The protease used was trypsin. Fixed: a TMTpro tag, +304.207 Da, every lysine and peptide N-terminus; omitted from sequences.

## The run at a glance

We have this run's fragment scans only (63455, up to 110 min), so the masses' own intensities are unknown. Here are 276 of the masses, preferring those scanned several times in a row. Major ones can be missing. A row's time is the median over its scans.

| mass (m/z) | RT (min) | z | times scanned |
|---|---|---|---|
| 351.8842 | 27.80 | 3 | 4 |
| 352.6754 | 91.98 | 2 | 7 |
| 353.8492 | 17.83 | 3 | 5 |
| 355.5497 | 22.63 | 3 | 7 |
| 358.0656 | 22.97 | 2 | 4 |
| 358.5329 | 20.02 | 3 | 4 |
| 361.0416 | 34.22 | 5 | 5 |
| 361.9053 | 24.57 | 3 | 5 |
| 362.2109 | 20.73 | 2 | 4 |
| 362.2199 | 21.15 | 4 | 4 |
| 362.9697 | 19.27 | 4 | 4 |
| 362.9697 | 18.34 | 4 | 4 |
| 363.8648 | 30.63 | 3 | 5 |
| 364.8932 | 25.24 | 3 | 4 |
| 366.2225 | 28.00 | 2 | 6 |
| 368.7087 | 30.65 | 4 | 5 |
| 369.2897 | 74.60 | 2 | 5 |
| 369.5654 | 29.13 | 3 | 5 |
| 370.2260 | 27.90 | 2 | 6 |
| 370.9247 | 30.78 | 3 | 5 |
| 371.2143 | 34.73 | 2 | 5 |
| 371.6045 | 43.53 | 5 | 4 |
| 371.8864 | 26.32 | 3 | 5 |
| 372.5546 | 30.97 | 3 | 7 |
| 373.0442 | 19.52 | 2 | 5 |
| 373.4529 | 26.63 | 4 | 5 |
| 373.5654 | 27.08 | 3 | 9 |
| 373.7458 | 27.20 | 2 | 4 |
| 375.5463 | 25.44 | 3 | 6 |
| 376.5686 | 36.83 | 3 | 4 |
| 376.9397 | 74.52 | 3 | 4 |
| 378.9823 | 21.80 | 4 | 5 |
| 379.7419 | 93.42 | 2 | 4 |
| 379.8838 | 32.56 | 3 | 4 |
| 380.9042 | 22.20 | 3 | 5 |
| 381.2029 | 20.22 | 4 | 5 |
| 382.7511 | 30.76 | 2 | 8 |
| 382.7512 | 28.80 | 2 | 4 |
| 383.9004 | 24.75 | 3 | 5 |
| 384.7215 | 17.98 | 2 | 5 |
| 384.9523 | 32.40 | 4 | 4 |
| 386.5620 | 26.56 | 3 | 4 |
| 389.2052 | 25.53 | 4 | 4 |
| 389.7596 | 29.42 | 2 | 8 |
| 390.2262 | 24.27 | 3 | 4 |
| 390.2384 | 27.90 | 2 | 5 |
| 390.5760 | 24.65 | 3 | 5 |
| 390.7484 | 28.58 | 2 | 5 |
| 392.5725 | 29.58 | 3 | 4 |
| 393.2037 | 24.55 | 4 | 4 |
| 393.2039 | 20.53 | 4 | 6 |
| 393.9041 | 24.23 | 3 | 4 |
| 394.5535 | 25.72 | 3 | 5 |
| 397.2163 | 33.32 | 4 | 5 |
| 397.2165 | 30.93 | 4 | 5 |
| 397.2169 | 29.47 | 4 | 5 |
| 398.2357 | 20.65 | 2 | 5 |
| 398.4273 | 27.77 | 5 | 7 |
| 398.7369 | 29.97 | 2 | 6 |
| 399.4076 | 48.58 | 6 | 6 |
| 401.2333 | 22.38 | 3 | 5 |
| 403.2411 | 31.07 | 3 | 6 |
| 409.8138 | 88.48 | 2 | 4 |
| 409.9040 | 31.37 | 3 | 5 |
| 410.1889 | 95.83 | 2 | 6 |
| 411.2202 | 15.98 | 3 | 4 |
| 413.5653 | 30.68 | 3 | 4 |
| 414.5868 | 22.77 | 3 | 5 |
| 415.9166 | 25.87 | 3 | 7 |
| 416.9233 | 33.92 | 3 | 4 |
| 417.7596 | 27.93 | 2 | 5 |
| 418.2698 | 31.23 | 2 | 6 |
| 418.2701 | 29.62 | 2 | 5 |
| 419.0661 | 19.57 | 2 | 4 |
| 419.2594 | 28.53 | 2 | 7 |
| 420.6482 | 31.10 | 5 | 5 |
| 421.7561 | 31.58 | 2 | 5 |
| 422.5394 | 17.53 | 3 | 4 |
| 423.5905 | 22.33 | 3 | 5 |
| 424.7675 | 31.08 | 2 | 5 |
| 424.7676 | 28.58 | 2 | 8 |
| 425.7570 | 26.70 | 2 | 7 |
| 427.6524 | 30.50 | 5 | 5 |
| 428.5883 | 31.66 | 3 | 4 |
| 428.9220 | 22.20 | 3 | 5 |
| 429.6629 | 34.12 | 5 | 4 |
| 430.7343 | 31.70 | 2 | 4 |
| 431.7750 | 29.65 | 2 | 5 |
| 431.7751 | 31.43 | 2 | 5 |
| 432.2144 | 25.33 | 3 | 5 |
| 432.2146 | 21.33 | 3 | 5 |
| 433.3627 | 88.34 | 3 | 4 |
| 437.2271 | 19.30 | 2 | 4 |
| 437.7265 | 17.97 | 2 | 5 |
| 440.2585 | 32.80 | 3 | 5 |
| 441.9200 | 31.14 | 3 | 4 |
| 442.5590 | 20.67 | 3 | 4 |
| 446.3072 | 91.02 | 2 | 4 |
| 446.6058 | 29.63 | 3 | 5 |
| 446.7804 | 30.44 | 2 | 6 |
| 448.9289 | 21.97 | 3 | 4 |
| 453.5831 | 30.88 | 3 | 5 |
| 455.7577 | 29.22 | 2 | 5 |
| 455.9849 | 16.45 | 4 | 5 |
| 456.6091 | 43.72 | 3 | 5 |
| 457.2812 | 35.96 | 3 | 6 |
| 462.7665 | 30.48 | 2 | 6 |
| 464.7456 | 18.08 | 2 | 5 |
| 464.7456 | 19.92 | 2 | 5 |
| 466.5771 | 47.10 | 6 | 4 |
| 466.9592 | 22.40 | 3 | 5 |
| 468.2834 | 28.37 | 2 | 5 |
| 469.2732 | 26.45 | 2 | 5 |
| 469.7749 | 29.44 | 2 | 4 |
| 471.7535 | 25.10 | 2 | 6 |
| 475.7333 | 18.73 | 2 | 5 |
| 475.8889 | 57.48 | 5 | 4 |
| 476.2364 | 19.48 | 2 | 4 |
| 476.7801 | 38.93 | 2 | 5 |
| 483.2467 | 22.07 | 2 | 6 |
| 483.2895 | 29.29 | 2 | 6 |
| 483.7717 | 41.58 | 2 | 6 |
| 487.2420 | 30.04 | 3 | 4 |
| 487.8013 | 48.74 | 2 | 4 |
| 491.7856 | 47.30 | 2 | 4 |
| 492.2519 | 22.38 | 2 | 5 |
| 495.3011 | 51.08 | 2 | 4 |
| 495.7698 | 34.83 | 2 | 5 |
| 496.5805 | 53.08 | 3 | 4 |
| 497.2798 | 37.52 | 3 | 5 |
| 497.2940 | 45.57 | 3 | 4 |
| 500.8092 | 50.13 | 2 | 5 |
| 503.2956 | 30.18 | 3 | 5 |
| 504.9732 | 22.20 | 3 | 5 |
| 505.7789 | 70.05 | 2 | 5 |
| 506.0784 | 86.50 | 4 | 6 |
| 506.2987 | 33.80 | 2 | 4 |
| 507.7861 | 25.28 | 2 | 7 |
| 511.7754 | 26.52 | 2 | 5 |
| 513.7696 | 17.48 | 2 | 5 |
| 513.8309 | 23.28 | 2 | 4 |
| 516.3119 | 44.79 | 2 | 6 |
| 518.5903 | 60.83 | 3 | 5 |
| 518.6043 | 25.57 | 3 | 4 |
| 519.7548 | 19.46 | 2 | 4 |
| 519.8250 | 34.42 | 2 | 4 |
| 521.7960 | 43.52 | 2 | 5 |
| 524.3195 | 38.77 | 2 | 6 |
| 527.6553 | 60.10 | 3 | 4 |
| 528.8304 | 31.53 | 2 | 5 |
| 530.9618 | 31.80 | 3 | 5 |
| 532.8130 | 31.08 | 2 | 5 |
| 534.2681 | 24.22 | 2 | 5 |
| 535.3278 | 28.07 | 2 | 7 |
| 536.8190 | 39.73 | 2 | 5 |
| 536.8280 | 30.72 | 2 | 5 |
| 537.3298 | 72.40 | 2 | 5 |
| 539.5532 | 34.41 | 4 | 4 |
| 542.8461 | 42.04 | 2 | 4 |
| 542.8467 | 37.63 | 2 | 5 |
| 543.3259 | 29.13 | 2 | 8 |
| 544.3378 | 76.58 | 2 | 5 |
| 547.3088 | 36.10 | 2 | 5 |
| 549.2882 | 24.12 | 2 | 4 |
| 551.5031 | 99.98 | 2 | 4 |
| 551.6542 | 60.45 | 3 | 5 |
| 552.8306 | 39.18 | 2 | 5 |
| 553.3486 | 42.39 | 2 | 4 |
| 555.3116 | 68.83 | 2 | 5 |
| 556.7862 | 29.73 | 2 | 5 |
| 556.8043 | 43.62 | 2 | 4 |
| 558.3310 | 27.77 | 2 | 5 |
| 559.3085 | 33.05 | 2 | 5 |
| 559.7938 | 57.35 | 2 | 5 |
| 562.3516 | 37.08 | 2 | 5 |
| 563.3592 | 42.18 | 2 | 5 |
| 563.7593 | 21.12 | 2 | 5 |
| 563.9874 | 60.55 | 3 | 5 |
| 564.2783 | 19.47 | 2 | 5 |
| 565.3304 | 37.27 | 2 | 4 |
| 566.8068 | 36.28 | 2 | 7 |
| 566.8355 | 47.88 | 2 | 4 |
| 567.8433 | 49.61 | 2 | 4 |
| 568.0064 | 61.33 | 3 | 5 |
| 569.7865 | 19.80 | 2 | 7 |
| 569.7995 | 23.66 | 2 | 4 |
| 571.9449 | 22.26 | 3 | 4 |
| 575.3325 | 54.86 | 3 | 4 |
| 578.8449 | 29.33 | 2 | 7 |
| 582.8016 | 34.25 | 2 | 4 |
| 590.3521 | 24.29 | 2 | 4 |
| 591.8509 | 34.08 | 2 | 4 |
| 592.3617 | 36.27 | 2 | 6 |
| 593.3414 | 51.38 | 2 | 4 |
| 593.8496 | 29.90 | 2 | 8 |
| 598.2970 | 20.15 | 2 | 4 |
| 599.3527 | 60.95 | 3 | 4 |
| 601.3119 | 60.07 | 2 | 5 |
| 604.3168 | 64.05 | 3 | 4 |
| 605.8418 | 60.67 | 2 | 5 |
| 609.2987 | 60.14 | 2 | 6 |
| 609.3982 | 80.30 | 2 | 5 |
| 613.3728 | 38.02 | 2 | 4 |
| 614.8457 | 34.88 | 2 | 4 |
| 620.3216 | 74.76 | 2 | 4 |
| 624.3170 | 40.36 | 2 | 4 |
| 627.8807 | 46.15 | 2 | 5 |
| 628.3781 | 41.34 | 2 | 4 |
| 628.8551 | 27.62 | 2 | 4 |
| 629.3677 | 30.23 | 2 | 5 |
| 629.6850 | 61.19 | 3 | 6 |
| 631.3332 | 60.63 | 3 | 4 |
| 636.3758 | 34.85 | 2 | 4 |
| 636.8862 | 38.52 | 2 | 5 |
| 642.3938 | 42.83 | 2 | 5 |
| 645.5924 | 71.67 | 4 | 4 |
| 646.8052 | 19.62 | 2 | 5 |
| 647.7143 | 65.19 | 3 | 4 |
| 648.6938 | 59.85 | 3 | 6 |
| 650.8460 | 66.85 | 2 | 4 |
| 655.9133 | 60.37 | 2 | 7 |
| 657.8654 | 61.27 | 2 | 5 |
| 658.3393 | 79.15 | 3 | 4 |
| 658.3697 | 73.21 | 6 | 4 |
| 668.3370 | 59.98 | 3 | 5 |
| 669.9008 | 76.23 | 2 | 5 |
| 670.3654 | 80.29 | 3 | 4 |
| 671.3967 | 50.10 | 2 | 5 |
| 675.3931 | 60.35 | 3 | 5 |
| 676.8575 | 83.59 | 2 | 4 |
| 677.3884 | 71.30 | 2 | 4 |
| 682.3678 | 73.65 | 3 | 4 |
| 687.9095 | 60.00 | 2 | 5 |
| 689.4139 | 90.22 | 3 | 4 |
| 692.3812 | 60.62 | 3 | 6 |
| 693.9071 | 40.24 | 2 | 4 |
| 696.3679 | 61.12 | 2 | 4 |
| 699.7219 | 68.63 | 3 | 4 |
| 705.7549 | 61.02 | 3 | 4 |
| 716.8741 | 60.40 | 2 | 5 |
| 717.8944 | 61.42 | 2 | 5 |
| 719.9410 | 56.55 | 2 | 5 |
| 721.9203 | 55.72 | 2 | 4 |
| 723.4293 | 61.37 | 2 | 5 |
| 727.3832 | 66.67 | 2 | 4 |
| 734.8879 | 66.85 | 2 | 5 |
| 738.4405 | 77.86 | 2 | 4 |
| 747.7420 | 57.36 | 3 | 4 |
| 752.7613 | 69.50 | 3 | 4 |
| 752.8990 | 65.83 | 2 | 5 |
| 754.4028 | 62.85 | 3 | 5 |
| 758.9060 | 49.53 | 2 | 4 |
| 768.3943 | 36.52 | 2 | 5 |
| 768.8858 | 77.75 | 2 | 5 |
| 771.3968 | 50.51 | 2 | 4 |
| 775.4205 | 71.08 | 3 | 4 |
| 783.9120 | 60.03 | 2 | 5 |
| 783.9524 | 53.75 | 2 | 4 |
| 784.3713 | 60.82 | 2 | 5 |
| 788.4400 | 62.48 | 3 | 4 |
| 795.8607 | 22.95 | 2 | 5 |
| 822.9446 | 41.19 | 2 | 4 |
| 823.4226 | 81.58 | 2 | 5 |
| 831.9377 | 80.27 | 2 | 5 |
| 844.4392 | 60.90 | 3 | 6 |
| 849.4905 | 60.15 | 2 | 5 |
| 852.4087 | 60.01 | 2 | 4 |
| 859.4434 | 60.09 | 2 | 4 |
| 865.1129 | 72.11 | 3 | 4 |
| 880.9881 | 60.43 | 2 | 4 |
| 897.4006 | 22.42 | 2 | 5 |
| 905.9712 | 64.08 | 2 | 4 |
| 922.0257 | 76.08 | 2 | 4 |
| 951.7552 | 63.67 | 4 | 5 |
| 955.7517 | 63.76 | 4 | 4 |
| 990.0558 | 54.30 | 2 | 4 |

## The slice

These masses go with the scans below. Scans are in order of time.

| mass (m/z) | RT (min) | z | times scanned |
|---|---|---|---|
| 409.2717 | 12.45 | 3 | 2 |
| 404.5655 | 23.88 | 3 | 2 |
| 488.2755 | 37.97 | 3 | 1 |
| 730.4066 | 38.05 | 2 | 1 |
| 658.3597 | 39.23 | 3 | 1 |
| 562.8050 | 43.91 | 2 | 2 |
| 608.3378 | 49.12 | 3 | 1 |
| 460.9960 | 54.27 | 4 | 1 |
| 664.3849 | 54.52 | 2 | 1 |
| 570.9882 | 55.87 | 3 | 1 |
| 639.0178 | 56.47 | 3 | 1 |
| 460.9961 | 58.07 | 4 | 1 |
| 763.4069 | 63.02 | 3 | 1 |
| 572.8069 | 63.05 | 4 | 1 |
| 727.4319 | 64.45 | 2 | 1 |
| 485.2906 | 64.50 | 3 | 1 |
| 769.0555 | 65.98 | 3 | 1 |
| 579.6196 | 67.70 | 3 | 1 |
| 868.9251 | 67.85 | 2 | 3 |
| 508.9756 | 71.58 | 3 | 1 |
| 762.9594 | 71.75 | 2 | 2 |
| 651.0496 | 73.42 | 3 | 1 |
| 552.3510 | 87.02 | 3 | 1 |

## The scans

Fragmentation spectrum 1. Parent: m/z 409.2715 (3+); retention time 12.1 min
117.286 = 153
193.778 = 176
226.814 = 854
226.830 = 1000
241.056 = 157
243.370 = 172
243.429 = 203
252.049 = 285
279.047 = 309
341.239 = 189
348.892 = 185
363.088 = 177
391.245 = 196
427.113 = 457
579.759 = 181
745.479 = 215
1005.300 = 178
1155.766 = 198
Peak assignments: nothing assigned
Sequences that fit: no reliable match

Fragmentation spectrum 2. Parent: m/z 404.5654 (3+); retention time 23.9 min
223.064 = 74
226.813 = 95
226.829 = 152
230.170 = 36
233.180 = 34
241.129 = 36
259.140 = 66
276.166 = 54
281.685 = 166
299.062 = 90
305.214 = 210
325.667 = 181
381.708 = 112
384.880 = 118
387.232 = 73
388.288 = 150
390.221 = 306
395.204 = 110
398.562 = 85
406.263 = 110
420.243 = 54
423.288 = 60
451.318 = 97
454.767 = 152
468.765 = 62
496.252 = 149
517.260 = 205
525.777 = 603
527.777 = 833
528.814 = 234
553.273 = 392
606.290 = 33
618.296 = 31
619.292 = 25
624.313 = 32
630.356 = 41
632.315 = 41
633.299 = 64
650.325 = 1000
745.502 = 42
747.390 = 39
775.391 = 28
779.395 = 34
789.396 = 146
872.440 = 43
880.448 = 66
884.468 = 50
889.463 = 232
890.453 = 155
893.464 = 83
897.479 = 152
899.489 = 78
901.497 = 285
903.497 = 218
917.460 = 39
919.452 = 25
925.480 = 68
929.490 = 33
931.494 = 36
Peak assignments: 650.325 (y6), 553.273 (y5), 305.214 (tag ion), 325.667 (y6^2+), 281.685 (b2^2+), 496.252 (y4), 789.396 (y7-NH3), 406.263 (b1), 395.204 (y7-NH3^2+), 398.562 (prec-H2O^3+), 387.232 (b5^2+), 259.140 (y2-NH3), 633.299 (y6-NH3), 468.765 (b6^2+), 276.166 (y2), 632.315 (y6-H2O)
Sequences that fit: {"TRPGGYTR": 0.99}

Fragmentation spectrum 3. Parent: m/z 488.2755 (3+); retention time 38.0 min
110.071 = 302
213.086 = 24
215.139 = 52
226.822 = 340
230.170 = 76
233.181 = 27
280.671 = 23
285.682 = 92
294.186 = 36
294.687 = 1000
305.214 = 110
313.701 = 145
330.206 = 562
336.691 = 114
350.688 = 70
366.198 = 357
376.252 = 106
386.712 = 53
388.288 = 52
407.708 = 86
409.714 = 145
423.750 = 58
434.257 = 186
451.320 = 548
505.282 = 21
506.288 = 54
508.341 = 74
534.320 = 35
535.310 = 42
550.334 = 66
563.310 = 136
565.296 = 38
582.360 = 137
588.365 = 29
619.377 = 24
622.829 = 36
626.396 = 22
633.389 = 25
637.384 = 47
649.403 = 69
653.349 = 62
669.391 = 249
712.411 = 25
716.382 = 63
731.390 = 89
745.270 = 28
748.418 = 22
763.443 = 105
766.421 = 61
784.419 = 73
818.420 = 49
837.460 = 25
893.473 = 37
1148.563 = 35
Peak assignments: 110.071 (imm H), 563.310 (b3), 305.214 (tag ion), 763.443 (y6), 407.708 (b5^2+), 350.688 (b4^2+), 649.403 (y5), 550.334 (y4), 506.288 (b2), 535.310 (a3)
Sequences that fit: {"SNGHNVVIYR": 0.90}
Probable co-eluting peptide: AIHAEEGK/3 at m/z 488.29, with 451.320 (y1), 508.341 (y2), 626.396 (b3), 637.384 (y3), 766.421 (y4), 837.460 (y5)

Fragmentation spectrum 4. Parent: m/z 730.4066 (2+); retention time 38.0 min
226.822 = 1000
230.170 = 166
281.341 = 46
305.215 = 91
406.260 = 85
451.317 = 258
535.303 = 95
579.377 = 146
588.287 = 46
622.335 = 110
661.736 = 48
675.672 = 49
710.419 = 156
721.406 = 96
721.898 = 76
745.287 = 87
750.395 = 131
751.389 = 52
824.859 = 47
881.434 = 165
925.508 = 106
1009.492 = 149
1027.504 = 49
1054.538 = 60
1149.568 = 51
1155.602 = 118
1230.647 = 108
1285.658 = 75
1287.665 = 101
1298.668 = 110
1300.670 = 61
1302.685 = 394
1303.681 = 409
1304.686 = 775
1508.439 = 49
Peak assignments: 451.317 (y1), 881.434 (b5), 710.419 (y3), 1009.492 (b6), 579.377 (y2), 750.395 (b4), 622.335 (b3), 925.508 (y5), 721.406 (prec-H2O^2+), 535.303 (b2), 305.215 (tag ion), 406.260 (b1), 721.898 (prec-NH3^2+)
Sequences that fit: {"TESQMQK": 0.99}

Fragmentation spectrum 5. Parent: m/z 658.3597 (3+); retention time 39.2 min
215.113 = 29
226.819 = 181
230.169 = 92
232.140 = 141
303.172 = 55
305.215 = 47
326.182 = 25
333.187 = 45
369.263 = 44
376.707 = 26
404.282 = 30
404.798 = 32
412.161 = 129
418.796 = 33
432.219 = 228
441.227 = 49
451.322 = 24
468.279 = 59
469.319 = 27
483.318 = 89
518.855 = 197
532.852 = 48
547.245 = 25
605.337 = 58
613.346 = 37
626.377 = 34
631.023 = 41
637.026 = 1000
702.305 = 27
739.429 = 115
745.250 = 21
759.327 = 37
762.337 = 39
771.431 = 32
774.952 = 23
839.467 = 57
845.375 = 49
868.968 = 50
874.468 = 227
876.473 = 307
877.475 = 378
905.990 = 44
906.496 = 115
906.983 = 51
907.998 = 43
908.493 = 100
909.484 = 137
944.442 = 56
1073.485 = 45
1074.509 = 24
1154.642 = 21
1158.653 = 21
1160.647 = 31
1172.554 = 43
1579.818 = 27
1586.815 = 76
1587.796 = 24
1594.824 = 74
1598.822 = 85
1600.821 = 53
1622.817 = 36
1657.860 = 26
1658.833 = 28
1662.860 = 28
Peak assignments: 637.026 (prec-CH4SO^3+), 432.219 (y4), 232.140 (y2), 483.318 (b3^2+), 944.442 (y9-CH4SO), 845.375 (y8-CH4SO), 532.852 (b4^2+), 305.215 (tag ion), 1073.485 (y10-CH4SO), 369.263 (b1^2+), 1172.554 (y11-CH4SO), 762.337 (y7), 418.796 (b2^2+), 771.431 (b8^2+), 215.113 (y2-NH3), 547.245 (y5)
Sequences that fit: {"KVEVM(+15.99)NTDAEGR": 0.90}

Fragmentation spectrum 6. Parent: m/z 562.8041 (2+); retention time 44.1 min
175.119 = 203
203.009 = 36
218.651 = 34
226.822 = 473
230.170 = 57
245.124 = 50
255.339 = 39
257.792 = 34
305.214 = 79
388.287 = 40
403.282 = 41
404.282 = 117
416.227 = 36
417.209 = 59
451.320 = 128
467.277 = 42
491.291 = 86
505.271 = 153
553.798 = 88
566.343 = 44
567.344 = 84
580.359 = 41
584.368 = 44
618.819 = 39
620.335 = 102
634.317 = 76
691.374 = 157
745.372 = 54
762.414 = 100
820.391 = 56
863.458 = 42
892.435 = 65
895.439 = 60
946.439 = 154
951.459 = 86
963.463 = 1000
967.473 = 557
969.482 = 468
Peak assignments: 175.119 (y1), 691.374 (b3), 505.271 (y5), 620.335 (b2), 762.414 (b4), 553.798 (prec-H2O^2+), 491.291 (b1), 305.214 (tag ion), 634.317 (y6), 417.209 (y4-NH3), 245.124 (y2-NH3), 863.458 (b5), 416.227 (y4-H2O)
Sequences that fit: {"WEAATSR": 0.99}

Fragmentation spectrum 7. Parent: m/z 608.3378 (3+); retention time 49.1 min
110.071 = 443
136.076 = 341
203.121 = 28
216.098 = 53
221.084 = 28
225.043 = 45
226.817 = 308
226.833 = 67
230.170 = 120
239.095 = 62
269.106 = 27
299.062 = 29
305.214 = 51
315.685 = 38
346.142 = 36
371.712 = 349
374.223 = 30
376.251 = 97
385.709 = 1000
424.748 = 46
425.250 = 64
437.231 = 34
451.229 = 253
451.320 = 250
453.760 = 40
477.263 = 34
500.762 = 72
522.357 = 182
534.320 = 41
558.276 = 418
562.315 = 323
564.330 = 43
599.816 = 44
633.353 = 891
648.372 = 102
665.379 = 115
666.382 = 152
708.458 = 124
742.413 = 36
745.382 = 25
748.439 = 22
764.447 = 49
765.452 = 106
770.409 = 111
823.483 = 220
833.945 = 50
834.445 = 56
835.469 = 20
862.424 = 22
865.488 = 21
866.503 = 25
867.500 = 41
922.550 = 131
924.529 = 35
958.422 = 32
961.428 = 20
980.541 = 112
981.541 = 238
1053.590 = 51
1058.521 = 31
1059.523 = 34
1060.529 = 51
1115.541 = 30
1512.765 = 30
Peak assignments: 385.709 (b5^2+), 633.353 (b4), 110.071 (imm H), 558.276 (b8^2+), 562.315 (b3), 451.229 (b6^2+), 451.320 (y1), 823.483 (y5), 522.357 (y2), 922.550 (y6), 708.458 (y4), 770.409 (b5), 376.251 (b1), 500.762 (b7^2+), 305.214 (tag ion), 1053.590 (y7), 534.320 (a3), 346.142 (internal-MVD), 742.413 (a5), 1115.541 (b8), 269.106 (internal-HM)
Sequences that fit: {"AGEAHMVDVSAK": 0.99}

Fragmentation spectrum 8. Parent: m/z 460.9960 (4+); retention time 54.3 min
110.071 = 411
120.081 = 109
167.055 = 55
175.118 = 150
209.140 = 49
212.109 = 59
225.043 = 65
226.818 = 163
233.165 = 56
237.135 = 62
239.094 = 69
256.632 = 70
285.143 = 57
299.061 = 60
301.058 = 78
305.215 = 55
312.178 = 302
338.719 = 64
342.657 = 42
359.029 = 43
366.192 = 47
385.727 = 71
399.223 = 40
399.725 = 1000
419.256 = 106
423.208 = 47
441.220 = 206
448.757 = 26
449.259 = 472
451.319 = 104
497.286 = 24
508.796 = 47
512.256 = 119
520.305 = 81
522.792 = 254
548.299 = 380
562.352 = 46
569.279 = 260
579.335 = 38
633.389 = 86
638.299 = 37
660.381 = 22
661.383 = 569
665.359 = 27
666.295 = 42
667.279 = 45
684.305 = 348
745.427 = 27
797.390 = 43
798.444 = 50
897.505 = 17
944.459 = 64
Peak assignments: 399.725 (b4^2+), 661.383 (b3), 449.259 (b5^2+), 110.071 (imm H), 548.299 (b2), 684.305 (y6), 312.178 (y2), 569.279 (y5), 522.792 (b6^2+), 441.220 (y3), 175.118 (y1), 512.256 (y4), 120.081 (imm F), 419.256 (b1), 633.389 (a3), 520.305 (a2), 256.632 (y4^2+), 944.459 (y8), 237.135 (internal-HV), 212.109 (y3-H2O^2+), 285.143 (y5^2+), 305.215 (tag ion), 798.444 (b4), 209.140 (internal-HV-CO), 423.208 (y3-H2O), 667.279 (y6-NH3), 797.390 (y7), 342.657 (y6^2+), 666.295 (y6-H2O), 579.335 (b7^2+), 665.359 (b9^2+), 497.286 (internal-IHVF), 897.505 (b5)
Sequences that fit: {"NEIHVFIN(+0.98)GAEHR": 0.99}

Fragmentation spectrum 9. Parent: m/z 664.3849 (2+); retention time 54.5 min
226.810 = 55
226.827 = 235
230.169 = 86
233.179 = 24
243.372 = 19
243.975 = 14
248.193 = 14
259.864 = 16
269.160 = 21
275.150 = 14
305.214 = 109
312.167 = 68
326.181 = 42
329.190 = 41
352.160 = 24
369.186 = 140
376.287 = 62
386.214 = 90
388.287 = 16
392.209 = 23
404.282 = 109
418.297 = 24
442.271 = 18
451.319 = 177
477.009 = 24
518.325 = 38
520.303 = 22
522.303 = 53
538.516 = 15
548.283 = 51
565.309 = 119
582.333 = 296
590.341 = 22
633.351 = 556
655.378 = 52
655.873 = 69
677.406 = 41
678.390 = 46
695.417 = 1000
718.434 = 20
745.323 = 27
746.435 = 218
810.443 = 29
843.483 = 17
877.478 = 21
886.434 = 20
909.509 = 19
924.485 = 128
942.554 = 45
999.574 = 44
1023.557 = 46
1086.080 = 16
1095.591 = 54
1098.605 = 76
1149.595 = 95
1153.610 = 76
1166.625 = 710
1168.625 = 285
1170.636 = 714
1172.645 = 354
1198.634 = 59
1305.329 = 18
Peak assignments: 695.417 (y7), 633.351 (b3), 582.333 (y6), 746.435 (b4), 369.186 (y4-NH3), 924.485 (y9), 565.309 (y6-NH3), 305.214 (tag ion), 404.282 (b1), 386.214 (y4), 655.873 (prec-NH3^2+), 312.167 (y3-NH3), 376.287 (a1), 655.378 (prec-H2O^2+), 678.390 (y7-NH3), 942.554 (b6), 999.574 (b7), 329.190 (y3), 518.325 (b2), 810.443 (y8), 843.483 (b5)
Sequences that fit: {"VNDIPVGPGR": 0.99}

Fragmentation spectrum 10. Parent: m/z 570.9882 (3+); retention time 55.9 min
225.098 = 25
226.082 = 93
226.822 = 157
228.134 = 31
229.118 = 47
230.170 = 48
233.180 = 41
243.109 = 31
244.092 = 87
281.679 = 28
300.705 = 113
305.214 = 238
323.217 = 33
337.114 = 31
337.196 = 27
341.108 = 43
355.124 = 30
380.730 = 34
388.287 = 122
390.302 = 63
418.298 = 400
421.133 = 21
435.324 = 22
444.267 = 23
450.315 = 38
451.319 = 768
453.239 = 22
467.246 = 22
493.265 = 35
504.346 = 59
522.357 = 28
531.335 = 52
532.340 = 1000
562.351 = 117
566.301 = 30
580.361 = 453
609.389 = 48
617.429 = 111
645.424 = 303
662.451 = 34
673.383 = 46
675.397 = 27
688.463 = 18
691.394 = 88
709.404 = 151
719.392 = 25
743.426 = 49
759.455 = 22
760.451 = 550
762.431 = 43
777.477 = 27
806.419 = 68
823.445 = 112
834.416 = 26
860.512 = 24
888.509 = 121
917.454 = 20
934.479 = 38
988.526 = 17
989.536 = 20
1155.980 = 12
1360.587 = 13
Peak assignments: 532.340 (b2), 451.319 (y1), 760.451 (b4), 580.361 (y2), 418.298 (b1), 645.424 (b3), 305.214 (tag ion), 709.404 (y3), 888.509 (b5), 562.351 (y2-H2O), 823.445 (y4), 617.429 (a3), 691.394 (y3-H2O), 244.092 (internal-DQ), 806.419 (y4-NH3), 390.302 (a1), 504.346 (a2), 743.426 (b4-NH3), 229.118 (internal-LD), 934.479 (y5-NH3), 228.134 (internal-NL), 243.109 (internal-QN), 281.679 (y2-H2O^2+), 860.512 (a5), 467.246 (y5-H2O^2+)
Sequences that fit: {"LNLDQNEEK": 0.99}

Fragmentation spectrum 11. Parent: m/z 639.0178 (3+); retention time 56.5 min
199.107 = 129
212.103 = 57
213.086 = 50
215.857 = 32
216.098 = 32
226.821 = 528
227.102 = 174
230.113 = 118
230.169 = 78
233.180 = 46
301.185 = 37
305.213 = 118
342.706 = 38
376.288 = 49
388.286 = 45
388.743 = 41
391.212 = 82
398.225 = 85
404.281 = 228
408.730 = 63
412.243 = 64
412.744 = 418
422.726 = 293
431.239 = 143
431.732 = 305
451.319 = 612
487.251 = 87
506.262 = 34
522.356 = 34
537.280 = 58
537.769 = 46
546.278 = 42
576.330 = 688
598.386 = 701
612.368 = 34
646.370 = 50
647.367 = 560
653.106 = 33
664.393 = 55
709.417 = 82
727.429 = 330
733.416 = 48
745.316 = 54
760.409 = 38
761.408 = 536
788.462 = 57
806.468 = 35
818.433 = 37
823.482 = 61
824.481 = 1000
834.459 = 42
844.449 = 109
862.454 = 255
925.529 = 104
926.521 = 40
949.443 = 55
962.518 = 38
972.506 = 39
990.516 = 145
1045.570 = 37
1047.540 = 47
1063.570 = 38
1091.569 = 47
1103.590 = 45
Peak assignments: 824.481 (y4), 598.386 (y2), 576.330 (b3), 451.319 (y1), 647.367 (b4), 761.408 (b5), 412.744 (y4^2+), 727.429 (y3), 862.454 (b6), 404.281 (b1), 227.102 (internal-PE), 990.516 (b7), 199.107 (internal-TP), 230.113 (internal-TQ), 305.213 (tag ion), 844.449 (b6-H2O), 925.529 (y5), 709.417 (y3-H2O), 212.103 (internal-TQ-H2O), 376.288 (a1), 733.416 (a5), 1091.569 (b8), 834.459 (a6), 972.506 (b7-H2O), 1063.570 (a8), 962.518 (a7), 806.468 (y4-H2O), 216.098 (internal-NT)
Sequences that fit: {"VGDANTQTPEFK": 0.99}

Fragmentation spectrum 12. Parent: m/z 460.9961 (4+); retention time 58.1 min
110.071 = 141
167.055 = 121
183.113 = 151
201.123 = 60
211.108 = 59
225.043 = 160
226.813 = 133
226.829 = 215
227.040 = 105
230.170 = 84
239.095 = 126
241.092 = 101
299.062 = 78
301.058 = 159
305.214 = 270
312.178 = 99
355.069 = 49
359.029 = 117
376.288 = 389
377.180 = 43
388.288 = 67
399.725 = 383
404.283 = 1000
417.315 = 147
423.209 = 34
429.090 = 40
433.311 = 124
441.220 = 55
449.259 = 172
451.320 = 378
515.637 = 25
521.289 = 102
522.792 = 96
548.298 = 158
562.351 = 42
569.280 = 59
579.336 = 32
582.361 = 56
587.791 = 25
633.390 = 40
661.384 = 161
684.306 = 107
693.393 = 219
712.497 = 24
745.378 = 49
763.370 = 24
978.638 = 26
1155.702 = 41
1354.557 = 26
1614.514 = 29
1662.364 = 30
Same precursor as scan 8, but 4 min later. Shared peaks include scan 8's b4^2+, b5^2+, b6^2+, b7^2+, y2, y3, y5 and y6.
Peak assignments: 399.725 (b4^2+), 305.214 (tag ion), 449.259 (b5^2+), 661.384 (b3), 548.298 (b2), 110.071 (imm H), 684.306 (y6), 312.178 (y2), 522.792 (b6^2+), 569.280 (y5), 441.220 (y3), 633.390 (a3), 423.209 (y3-H2O), 579.336 (b7^2+)
Sequences that fit: {"NEIHVFIN(+0.98)GAEHR": 0.90}

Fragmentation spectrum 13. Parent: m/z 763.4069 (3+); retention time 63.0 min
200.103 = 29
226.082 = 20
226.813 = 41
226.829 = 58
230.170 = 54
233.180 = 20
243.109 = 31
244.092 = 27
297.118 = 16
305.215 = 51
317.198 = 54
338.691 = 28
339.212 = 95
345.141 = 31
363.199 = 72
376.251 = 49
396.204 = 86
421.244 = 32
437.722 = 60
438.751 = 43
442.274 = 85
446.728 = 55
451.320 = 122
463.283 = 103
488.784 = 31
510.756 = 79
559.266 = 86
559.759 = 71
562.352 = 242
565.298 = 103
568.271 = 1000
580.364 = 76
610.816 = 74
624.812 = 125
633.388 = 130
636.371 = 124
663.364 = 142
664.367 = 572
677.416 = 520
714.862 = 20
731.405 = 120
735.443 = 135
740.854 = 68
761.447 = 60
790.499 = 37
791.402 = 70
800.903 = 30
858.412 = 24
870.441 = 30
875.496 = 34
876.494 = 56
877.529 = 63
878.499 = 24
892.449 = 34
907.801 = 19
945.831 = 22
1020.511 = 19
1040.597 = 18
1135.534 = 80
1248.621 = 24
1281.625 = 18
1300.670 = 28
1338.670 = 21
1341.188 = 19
Peak assignments: 568.271 (b7^2+), 677.416 (y3), 562.352 (y2-H2O), 624.812 (b8^2+), 451.320 (y1), 339.212 (y3^2+), 396.204 (b4^2+), 559.266 (b7-H2O^2+), 442.274 (b1), 1135.534 (b7), 510.756 (b6^2+), 580.364 (y2), 559.759 (b7-NH3^2+), 791.402 (b4), 740.854 (b10-H2O^2+), 877.529 (y5), 437.722 (b5-H2O^2+), 446.728 (b5^2+), 305.215 (tag ion), 790.499 (y4), 892.449 (b5), 345.141 (internal-DTQ), 338.691 (b3^2+), 244.092 (internal-QD), 1248.621 (b8), 1020.511 (b6), 1040.597 (y6)
Sequences that fit: {"HYADTQDLYSLPEK": 0.99}

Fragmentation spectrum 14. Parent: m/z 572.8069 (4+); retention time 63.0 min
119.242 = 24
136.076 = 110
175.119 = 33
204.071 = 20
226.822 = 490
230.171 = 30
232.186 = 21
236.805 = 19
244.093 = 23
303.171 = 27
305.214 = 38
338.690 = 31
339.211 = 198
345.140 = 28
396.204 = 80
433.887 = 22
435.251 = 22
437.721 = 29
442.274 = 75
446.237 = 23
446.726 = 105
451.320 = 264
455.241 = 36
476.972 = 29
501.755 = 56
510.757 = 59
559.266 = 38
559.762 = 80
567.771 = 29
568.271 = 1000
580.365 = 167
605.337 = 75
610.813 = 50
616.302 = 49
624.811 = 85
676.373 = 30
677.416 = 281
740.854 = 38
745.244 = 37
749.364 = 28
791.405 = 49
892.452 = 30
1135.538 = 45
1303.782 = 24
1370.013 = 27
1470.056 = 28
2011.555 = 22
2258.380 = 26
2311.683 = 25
The same neutral mass as scan 13, in a different charge state and at about the same time. Shared peaks include scan 13's b6^2+, b7, b7^2+, b8^2+, y1, y2, y3 and y3^2+.
Peak assignments: 568.271 (b7^2+), 677.416 (y3), 451.320 (y1), 339.211 (y3^2+), 580.365 (y2), 136.076 (imm Y), 446.726 (b5^2+), 624.811 (b8^2+), 559.762 (b7-NH3^2+), 396.204 (b4^2+), 605.337 (b2), 442.274 (b1), 510.757 (b6^2+), 501.755 (b6-H2O^2+), 616.302 (b8-NH3^2+), 791.405 (b4), 1135.538 (b7), 559.266 (b7-H2O^2+), 305.214 (tag ion), 740.854 (b10-H2O^2+), 338.690 (b3^2+), 676.373 (b3), 892.452 (b5), 437.721 (b5-H2O^2+), 345.140 (internal-DTQ), 303.171 (b2^2+), 244.093 (internal-QD)
Sequences that fit: {"HYADTQDLYSLPEK": 0.99}

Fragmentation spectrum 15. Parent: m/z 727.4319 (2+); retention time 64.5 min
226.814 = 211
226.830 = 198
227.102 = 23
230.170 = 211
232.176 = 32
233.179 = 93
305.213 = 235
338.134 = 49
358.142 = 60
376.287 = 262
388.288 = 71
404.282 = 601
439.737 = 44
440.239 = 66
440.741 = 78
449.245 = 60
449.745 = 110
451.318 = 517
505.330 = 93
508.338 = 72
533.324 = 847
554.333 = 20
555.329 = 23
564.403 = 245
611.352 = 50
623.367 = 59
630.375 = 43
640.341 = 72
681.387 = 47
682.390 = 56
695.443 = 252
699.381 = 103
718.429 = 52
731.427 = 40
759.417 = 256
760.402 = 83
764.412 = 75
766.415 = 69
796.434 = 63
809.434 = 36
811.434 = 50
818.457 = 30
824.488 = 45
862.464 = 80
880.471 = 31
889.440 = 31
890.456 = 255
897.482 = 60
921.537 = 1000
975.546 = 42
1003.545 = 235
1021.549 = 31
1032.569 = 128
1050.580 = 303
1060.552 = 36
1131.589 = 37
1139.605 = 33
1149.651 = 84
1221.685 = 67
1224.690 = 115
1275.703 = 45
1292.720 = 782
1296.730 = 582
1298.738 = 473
Peak assignments: 921.537 (y5), 533.324 (b2), 404.282 (b1), 451.318 (y1), 1050.580 (y6), 376.287 (a1), 759.417 (b4), 890.456 (b5), 695.443 (y3), 564.403 (y2), 1003.545 (b6), 305.213 (tag ion), 1032.569 (y6-H2O), 505.330 (a2), 862.464 (a5), 358.142 (internal-PEM), 718.429 (prec-H2O^2+), 824.488 (y4), 630.375 (b3), 975.546 (a6), 731.427 (a4), 227.102 (internal-EP)
Sequences that fit: {"VEPEMLK": 0.99}

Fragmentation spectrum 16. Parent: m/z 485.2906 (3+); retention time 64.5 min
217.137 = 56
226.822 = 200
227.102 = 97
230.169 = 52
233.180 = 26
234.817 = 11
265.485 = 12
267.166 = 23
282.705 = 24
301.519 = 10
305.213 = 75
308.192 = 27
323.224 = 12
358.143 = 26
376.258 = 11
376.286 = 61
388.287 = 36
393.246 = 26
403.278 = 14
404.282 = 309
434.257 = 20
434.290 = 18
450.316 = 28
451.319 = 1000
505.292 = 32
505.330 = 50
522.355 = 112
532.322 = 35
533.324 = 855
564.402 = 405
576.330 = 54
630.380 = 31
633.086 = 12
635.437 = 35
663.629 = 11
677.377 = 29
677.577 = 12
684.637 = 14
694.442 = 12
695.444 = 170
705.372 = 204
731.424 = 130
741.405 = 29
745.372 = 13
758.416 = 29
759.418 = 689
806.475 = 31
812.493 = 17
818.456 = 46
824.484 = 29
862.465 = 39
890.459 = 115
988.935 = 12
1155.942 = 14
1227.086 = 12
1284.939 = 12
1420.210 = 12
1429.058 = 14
Same neutral mass as scan 15, in a different charge state and at about the same time. The peaks in common include scan 15's b2, b3, b4, b5, y1, y2, y3 and y4.
Peak assignments: 451.319 (y1), 533.324 (b2), 759.418 (b4), 564.402 (y2), 404.282 (b1), 695.444 (y3), 731.424 (a4), 890.459 (b5), 227.102 (internal-EP), 305.213 (tag ion), 376.286 (a1), 505.330 (a2), 862.465 (a5), 630.380 (b3), 806.475 (y4-H2O), 741.405 (b4-H2O), 824.484 (y4), 358.143 (internal-PEM), 282.705 (y2^2+), 434.290 (y1-NH3)
Sequences that fit: {"VEPEMLK": 0.99}
Probable co-eluting peptide: EAAEILAK/3 at m/z 484.97, with 505.292 (b2), 522.355 (y2), 576.330 (b3), 635.437 (y3), 705.372 (b4), 818.456 (b5)

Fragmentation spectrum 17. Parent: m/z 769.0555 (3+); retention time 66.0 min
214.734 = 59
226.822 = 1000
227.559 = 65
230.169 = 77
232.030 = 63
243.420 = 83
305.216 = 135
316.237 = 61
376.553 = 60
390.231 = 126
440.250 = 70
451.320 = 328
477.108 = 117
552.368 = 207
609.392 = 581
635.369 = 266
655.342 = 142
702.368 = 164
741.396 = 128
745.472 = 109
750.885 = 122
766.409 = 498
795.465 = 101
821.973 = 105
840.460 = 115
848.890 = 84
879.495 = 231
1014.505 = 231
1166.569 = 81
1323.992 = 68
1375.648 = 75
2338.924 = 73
Peak assignments: 609.392 (y3), 766.409 (b5), 451.320 (y1), 635.369 (b4), 879.495 (b6), 552.368 (y2), 305.216 (tag ion), 795.465 (y4), 1166.569 (b9)
Sequences that fit: {"ASATMIGDDETNWGTK": 0.99}

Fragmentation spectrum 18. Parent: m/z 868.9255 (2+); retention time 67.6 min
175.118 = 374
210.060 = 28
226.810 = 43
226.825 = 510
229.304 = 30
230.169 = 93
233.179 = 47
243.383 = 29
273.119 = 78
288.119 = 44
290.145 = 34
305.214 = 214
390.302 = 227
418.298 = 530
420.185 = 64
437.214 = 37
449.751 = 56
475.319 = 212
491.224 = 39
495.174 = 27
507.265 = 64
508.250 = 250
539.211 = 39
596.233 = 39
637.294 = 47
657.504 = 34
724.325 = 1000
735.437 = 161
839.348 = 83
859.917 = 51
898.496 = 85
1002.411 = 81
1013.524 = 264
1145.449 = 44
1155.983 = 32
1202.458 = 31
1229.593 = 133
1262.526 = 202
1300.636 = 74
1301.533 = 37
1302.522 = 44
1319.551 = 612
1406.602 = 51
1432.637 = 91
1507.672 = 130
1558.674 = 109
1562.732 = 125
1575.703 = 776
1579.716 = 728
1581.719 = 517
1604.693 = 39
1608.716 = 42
Peak assignments: 724.325 (y6), 1319.551 (y11), 418.298 (b1), 175.118 (y1), 1013.524 (b6), 508.250 (y4), 390.302 (a1), 305.214 (tag ion), 475.319 (b2), 1262.526 (y10), 735.437 (b4), 1229.593 (b8), 1562.732 (b11), 898.496 (b5), 839.348 (y7), 1002.411 (y8), 273.119 (y2-NH3), 1300.636 (b9), 859.917 (prec-H2O^2+), 637.294 (y5), 288.119 (internal-SEA), 1302.522 (y11-NH3), 539.211 (internal-PYYD), 491.224 (y4-NH3), 1301.533 (y11-H2O), 437.214 (y3), 290.145 (y2), 495.174 (internal-YDSE)
Sequences that fit: {"LGPYYDSEAFDR": 0.99}

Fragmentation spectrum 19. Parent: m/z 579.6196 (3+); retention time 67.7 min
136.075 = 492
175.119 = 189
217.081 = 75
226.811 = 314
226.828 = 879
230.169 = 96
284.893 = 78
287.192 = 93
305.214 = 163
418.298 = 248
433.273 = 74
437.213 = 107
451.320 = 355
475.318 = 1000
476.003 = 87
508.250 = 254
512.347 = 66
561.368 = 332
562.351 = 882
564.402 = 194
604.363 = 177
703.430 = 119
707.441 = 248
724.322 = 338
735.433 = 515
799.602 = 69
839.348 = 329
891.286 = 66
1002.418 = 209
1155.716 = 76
The same neutral mass as scan 18, at another charge and at about the same time. Recurring here: scan 18's b2, b4, y1, y3, y4, y6, y7 and y8.
Peak assignments: 475.318 (b2), 735.433 (b4), 136.075 (imm Y), 724.322 (y6), 839.348 (y7), 508.250 (y4), 707.441 (a4), 418.298 (b1), 1002.418 (y8), 175.119 (y1), 305.214 (tag ion), 437.213 (y3), 217.081 (internal-SE)
Sequences that fit: {"LGPYYDSEAFDR": 0.99}

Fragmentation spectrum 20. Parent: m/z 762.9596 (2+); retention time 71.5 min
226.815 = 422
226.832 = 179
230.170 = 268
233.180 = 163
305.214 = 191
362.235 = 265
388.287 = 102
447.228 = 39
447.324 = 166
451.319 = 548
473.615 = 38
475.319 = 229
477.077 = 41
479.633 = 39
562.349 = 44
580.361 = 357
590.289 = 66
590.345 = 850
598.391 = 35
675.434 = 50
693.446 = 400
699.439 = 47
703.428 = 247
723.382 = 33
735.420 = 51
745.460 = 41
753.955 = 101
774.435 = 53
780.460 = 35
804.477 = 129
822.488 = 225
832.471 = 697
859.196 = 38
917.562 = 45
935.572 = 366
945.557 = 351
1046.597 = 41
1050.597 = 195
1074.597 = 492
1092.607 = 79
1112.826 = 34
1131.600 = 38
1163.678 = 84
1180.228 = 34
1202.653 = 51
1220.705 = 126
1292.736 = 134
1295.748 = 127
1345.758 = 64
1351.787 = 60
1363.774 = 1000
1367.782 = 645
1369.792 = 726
Peak assignments: 590.345 (b3), 832.471 (b5), 451.319 (y1), 1074.597 (b7), 693.446 (y3), 935.572 (y5), 580.361 (y2), 945.557 (b6), 362.235 (b1), 703.428 (b4), 475.319 (b2), 822.488 (y4), 1050.597 (y6), 305.214 (tag ion), 447.324 (a2), 804.477 (y4-H2O), 753.955 (prec-H2O^2+), 1163.678 (y7), 675.434 (y3-H2O), 917.562 (y5-H2O), 562.349 (a3), 1046.597 (a7)
Sequences that fit: {"GIDLELEK": 0.99}

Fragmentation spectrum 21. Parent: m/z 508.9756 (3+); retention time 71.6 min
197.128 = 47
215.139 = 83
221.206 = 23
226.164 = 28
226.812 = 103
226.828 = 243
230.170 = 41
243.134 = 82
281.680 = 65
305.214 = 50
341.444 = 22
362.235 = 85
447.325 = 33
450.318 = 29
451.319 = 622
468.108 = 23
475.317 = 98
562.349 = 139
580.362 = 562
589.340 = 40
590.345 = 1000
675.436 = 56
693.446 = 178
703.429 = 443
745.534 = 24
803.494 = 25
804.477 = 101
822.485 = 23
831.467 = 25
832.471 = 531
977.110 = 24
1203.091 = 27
Same neutral mass as scan 20, in a different charge state and at about the same time. Recurring here: that scan's b2, b3, b4, b5, y1, y2, y3 and y4.
Peak assignments: 590.345 (b3), 451.319 (y1), 580.362 (y2), 832.471 (b5), 703.429 (b4), 693.446 (y3), 562.349 (a3), 804.477 (y4-H2O), 475.317 (b2), 362.235 (b1), 215.139 (internal-LE-CO), 243.134 (internal-LE), 281.680 (y2-H2O^2+), 675.436 (y3-H2O), 305.214 (tag ion), 447.325 (a2), 226.164 (y1^2+), 822.485 (y4)
Sequences that fit: {"GIDLELEK": 0.99}

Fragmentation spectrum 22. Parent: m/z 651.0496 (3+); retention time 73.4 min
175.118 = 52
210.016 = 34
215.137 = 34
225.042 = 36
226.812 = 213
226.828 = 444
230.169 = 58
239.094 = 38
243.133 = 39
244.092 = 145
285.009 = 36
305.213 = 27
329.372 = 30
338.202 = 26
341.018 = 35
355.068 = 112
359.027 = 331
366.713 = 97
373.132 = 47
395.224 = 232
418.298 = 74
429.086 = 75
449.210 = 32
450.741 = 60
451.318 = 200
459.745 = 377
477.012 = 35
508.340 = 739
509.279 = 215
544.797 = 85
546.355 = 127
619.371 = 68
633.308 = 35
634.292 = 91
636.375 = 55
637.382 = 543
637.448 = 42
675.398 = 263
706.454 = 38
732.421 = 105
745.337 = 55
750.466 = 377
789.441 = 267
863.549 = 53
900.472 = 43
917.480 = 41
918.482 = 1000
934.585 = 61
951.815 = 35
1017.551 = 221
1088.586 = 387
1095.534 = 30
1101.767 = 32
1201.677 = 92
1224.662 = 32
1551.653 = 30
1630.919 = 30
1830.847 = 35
Peak assignments: 918.482 (b7), 508.340 (y2), 637.382 (y3), 1088.586 (b9), 750.466 (y4), 789.441 (b6), 675.398 (b4), 1017.551 (b8), 451.318 (y1), 244.092 (internal-EGG), 546.355 (b3), 732.421 (b5), 1201.677 (b10), 418.298 (b1), 619.371 (y3-H2O), 934.585 (y6), 863.549 (y5), 373.132 (internal-EGGE), 900.472 (b7-H2O), 243.133 (internal-IE), 215.137 (internal-IE-CO), 305.213 (tag ion)
Sequences that fit: {"LGAEGGEVAIIEGK": 0.99}

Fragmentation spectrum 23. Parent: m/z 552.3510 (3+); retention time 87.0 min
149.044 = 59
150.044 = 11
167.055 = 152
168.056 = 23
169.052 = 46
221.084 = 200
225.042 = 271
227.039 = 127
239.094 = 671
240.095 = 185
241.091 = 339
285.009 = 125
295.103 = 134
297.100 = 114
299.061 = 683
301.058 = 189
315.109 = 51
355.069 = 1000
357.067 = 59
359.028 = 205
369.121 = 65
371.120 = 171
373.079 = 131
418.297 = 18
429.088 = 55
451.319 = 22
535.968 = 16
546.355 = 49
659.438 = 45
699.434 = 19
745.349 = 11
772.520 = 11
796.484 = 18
Peak assignments: 546.355 (b2), 659.438 (b3), 451.319 (y1), 699.434 (y3), 796.484 (y4), 418.297 (b1), 772.520 (b4)
Sequences that fit: {"LQLLSPFTK": 0.90}

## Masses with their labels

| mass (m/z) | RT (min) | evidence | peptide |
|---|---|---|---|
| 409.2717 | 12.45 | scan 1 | unknown |
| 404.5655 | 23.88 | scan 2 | TRPGGYTR |
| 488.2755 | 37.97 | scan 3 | SNGHNVVIYR |
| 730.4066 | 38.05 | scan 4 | TESQMQK |
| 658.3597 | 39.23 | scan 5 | KVEVM(+15.99)NTDAEGR |
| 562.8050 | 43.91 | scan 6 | WEAATSR |
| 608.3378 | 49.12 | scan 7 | AGEAHMVDVSAK |
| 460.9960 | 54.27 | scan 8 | NEIHVFIN(+0.98)GAEHR |
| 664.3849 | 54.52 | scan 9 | VNDIPVGPGR |
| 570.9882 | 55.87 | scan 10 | LNLDQNEEK |
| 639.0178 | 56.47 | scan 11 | VGDANTQTPEFK |
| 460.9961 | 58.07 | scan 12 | NEIHVFIN(+0.98)GAEHR |
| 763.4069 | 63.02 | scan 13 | HYADTQDLYSLPEK |
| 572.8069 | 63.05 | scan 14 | HYADTQDLYSLPEK |
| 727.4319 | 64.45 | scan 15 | VEPEMLK |
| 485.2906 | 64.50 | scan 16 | VEPEMLK |
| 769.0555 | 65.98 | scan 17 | ASATMIGDDETNWGTK |
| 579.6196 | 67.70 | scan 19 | LGPYYDSEAFDR |
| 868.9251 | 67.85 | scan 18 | LGPYYDSEAFDR |
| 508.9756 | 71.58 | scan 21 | GIDLELEK |
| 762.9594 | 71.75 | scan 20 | GIDLELEK |
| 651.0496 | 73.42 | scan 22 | LGAEGGEVAIIEGK |
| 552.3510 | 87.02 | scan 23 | LQLLSPFTK |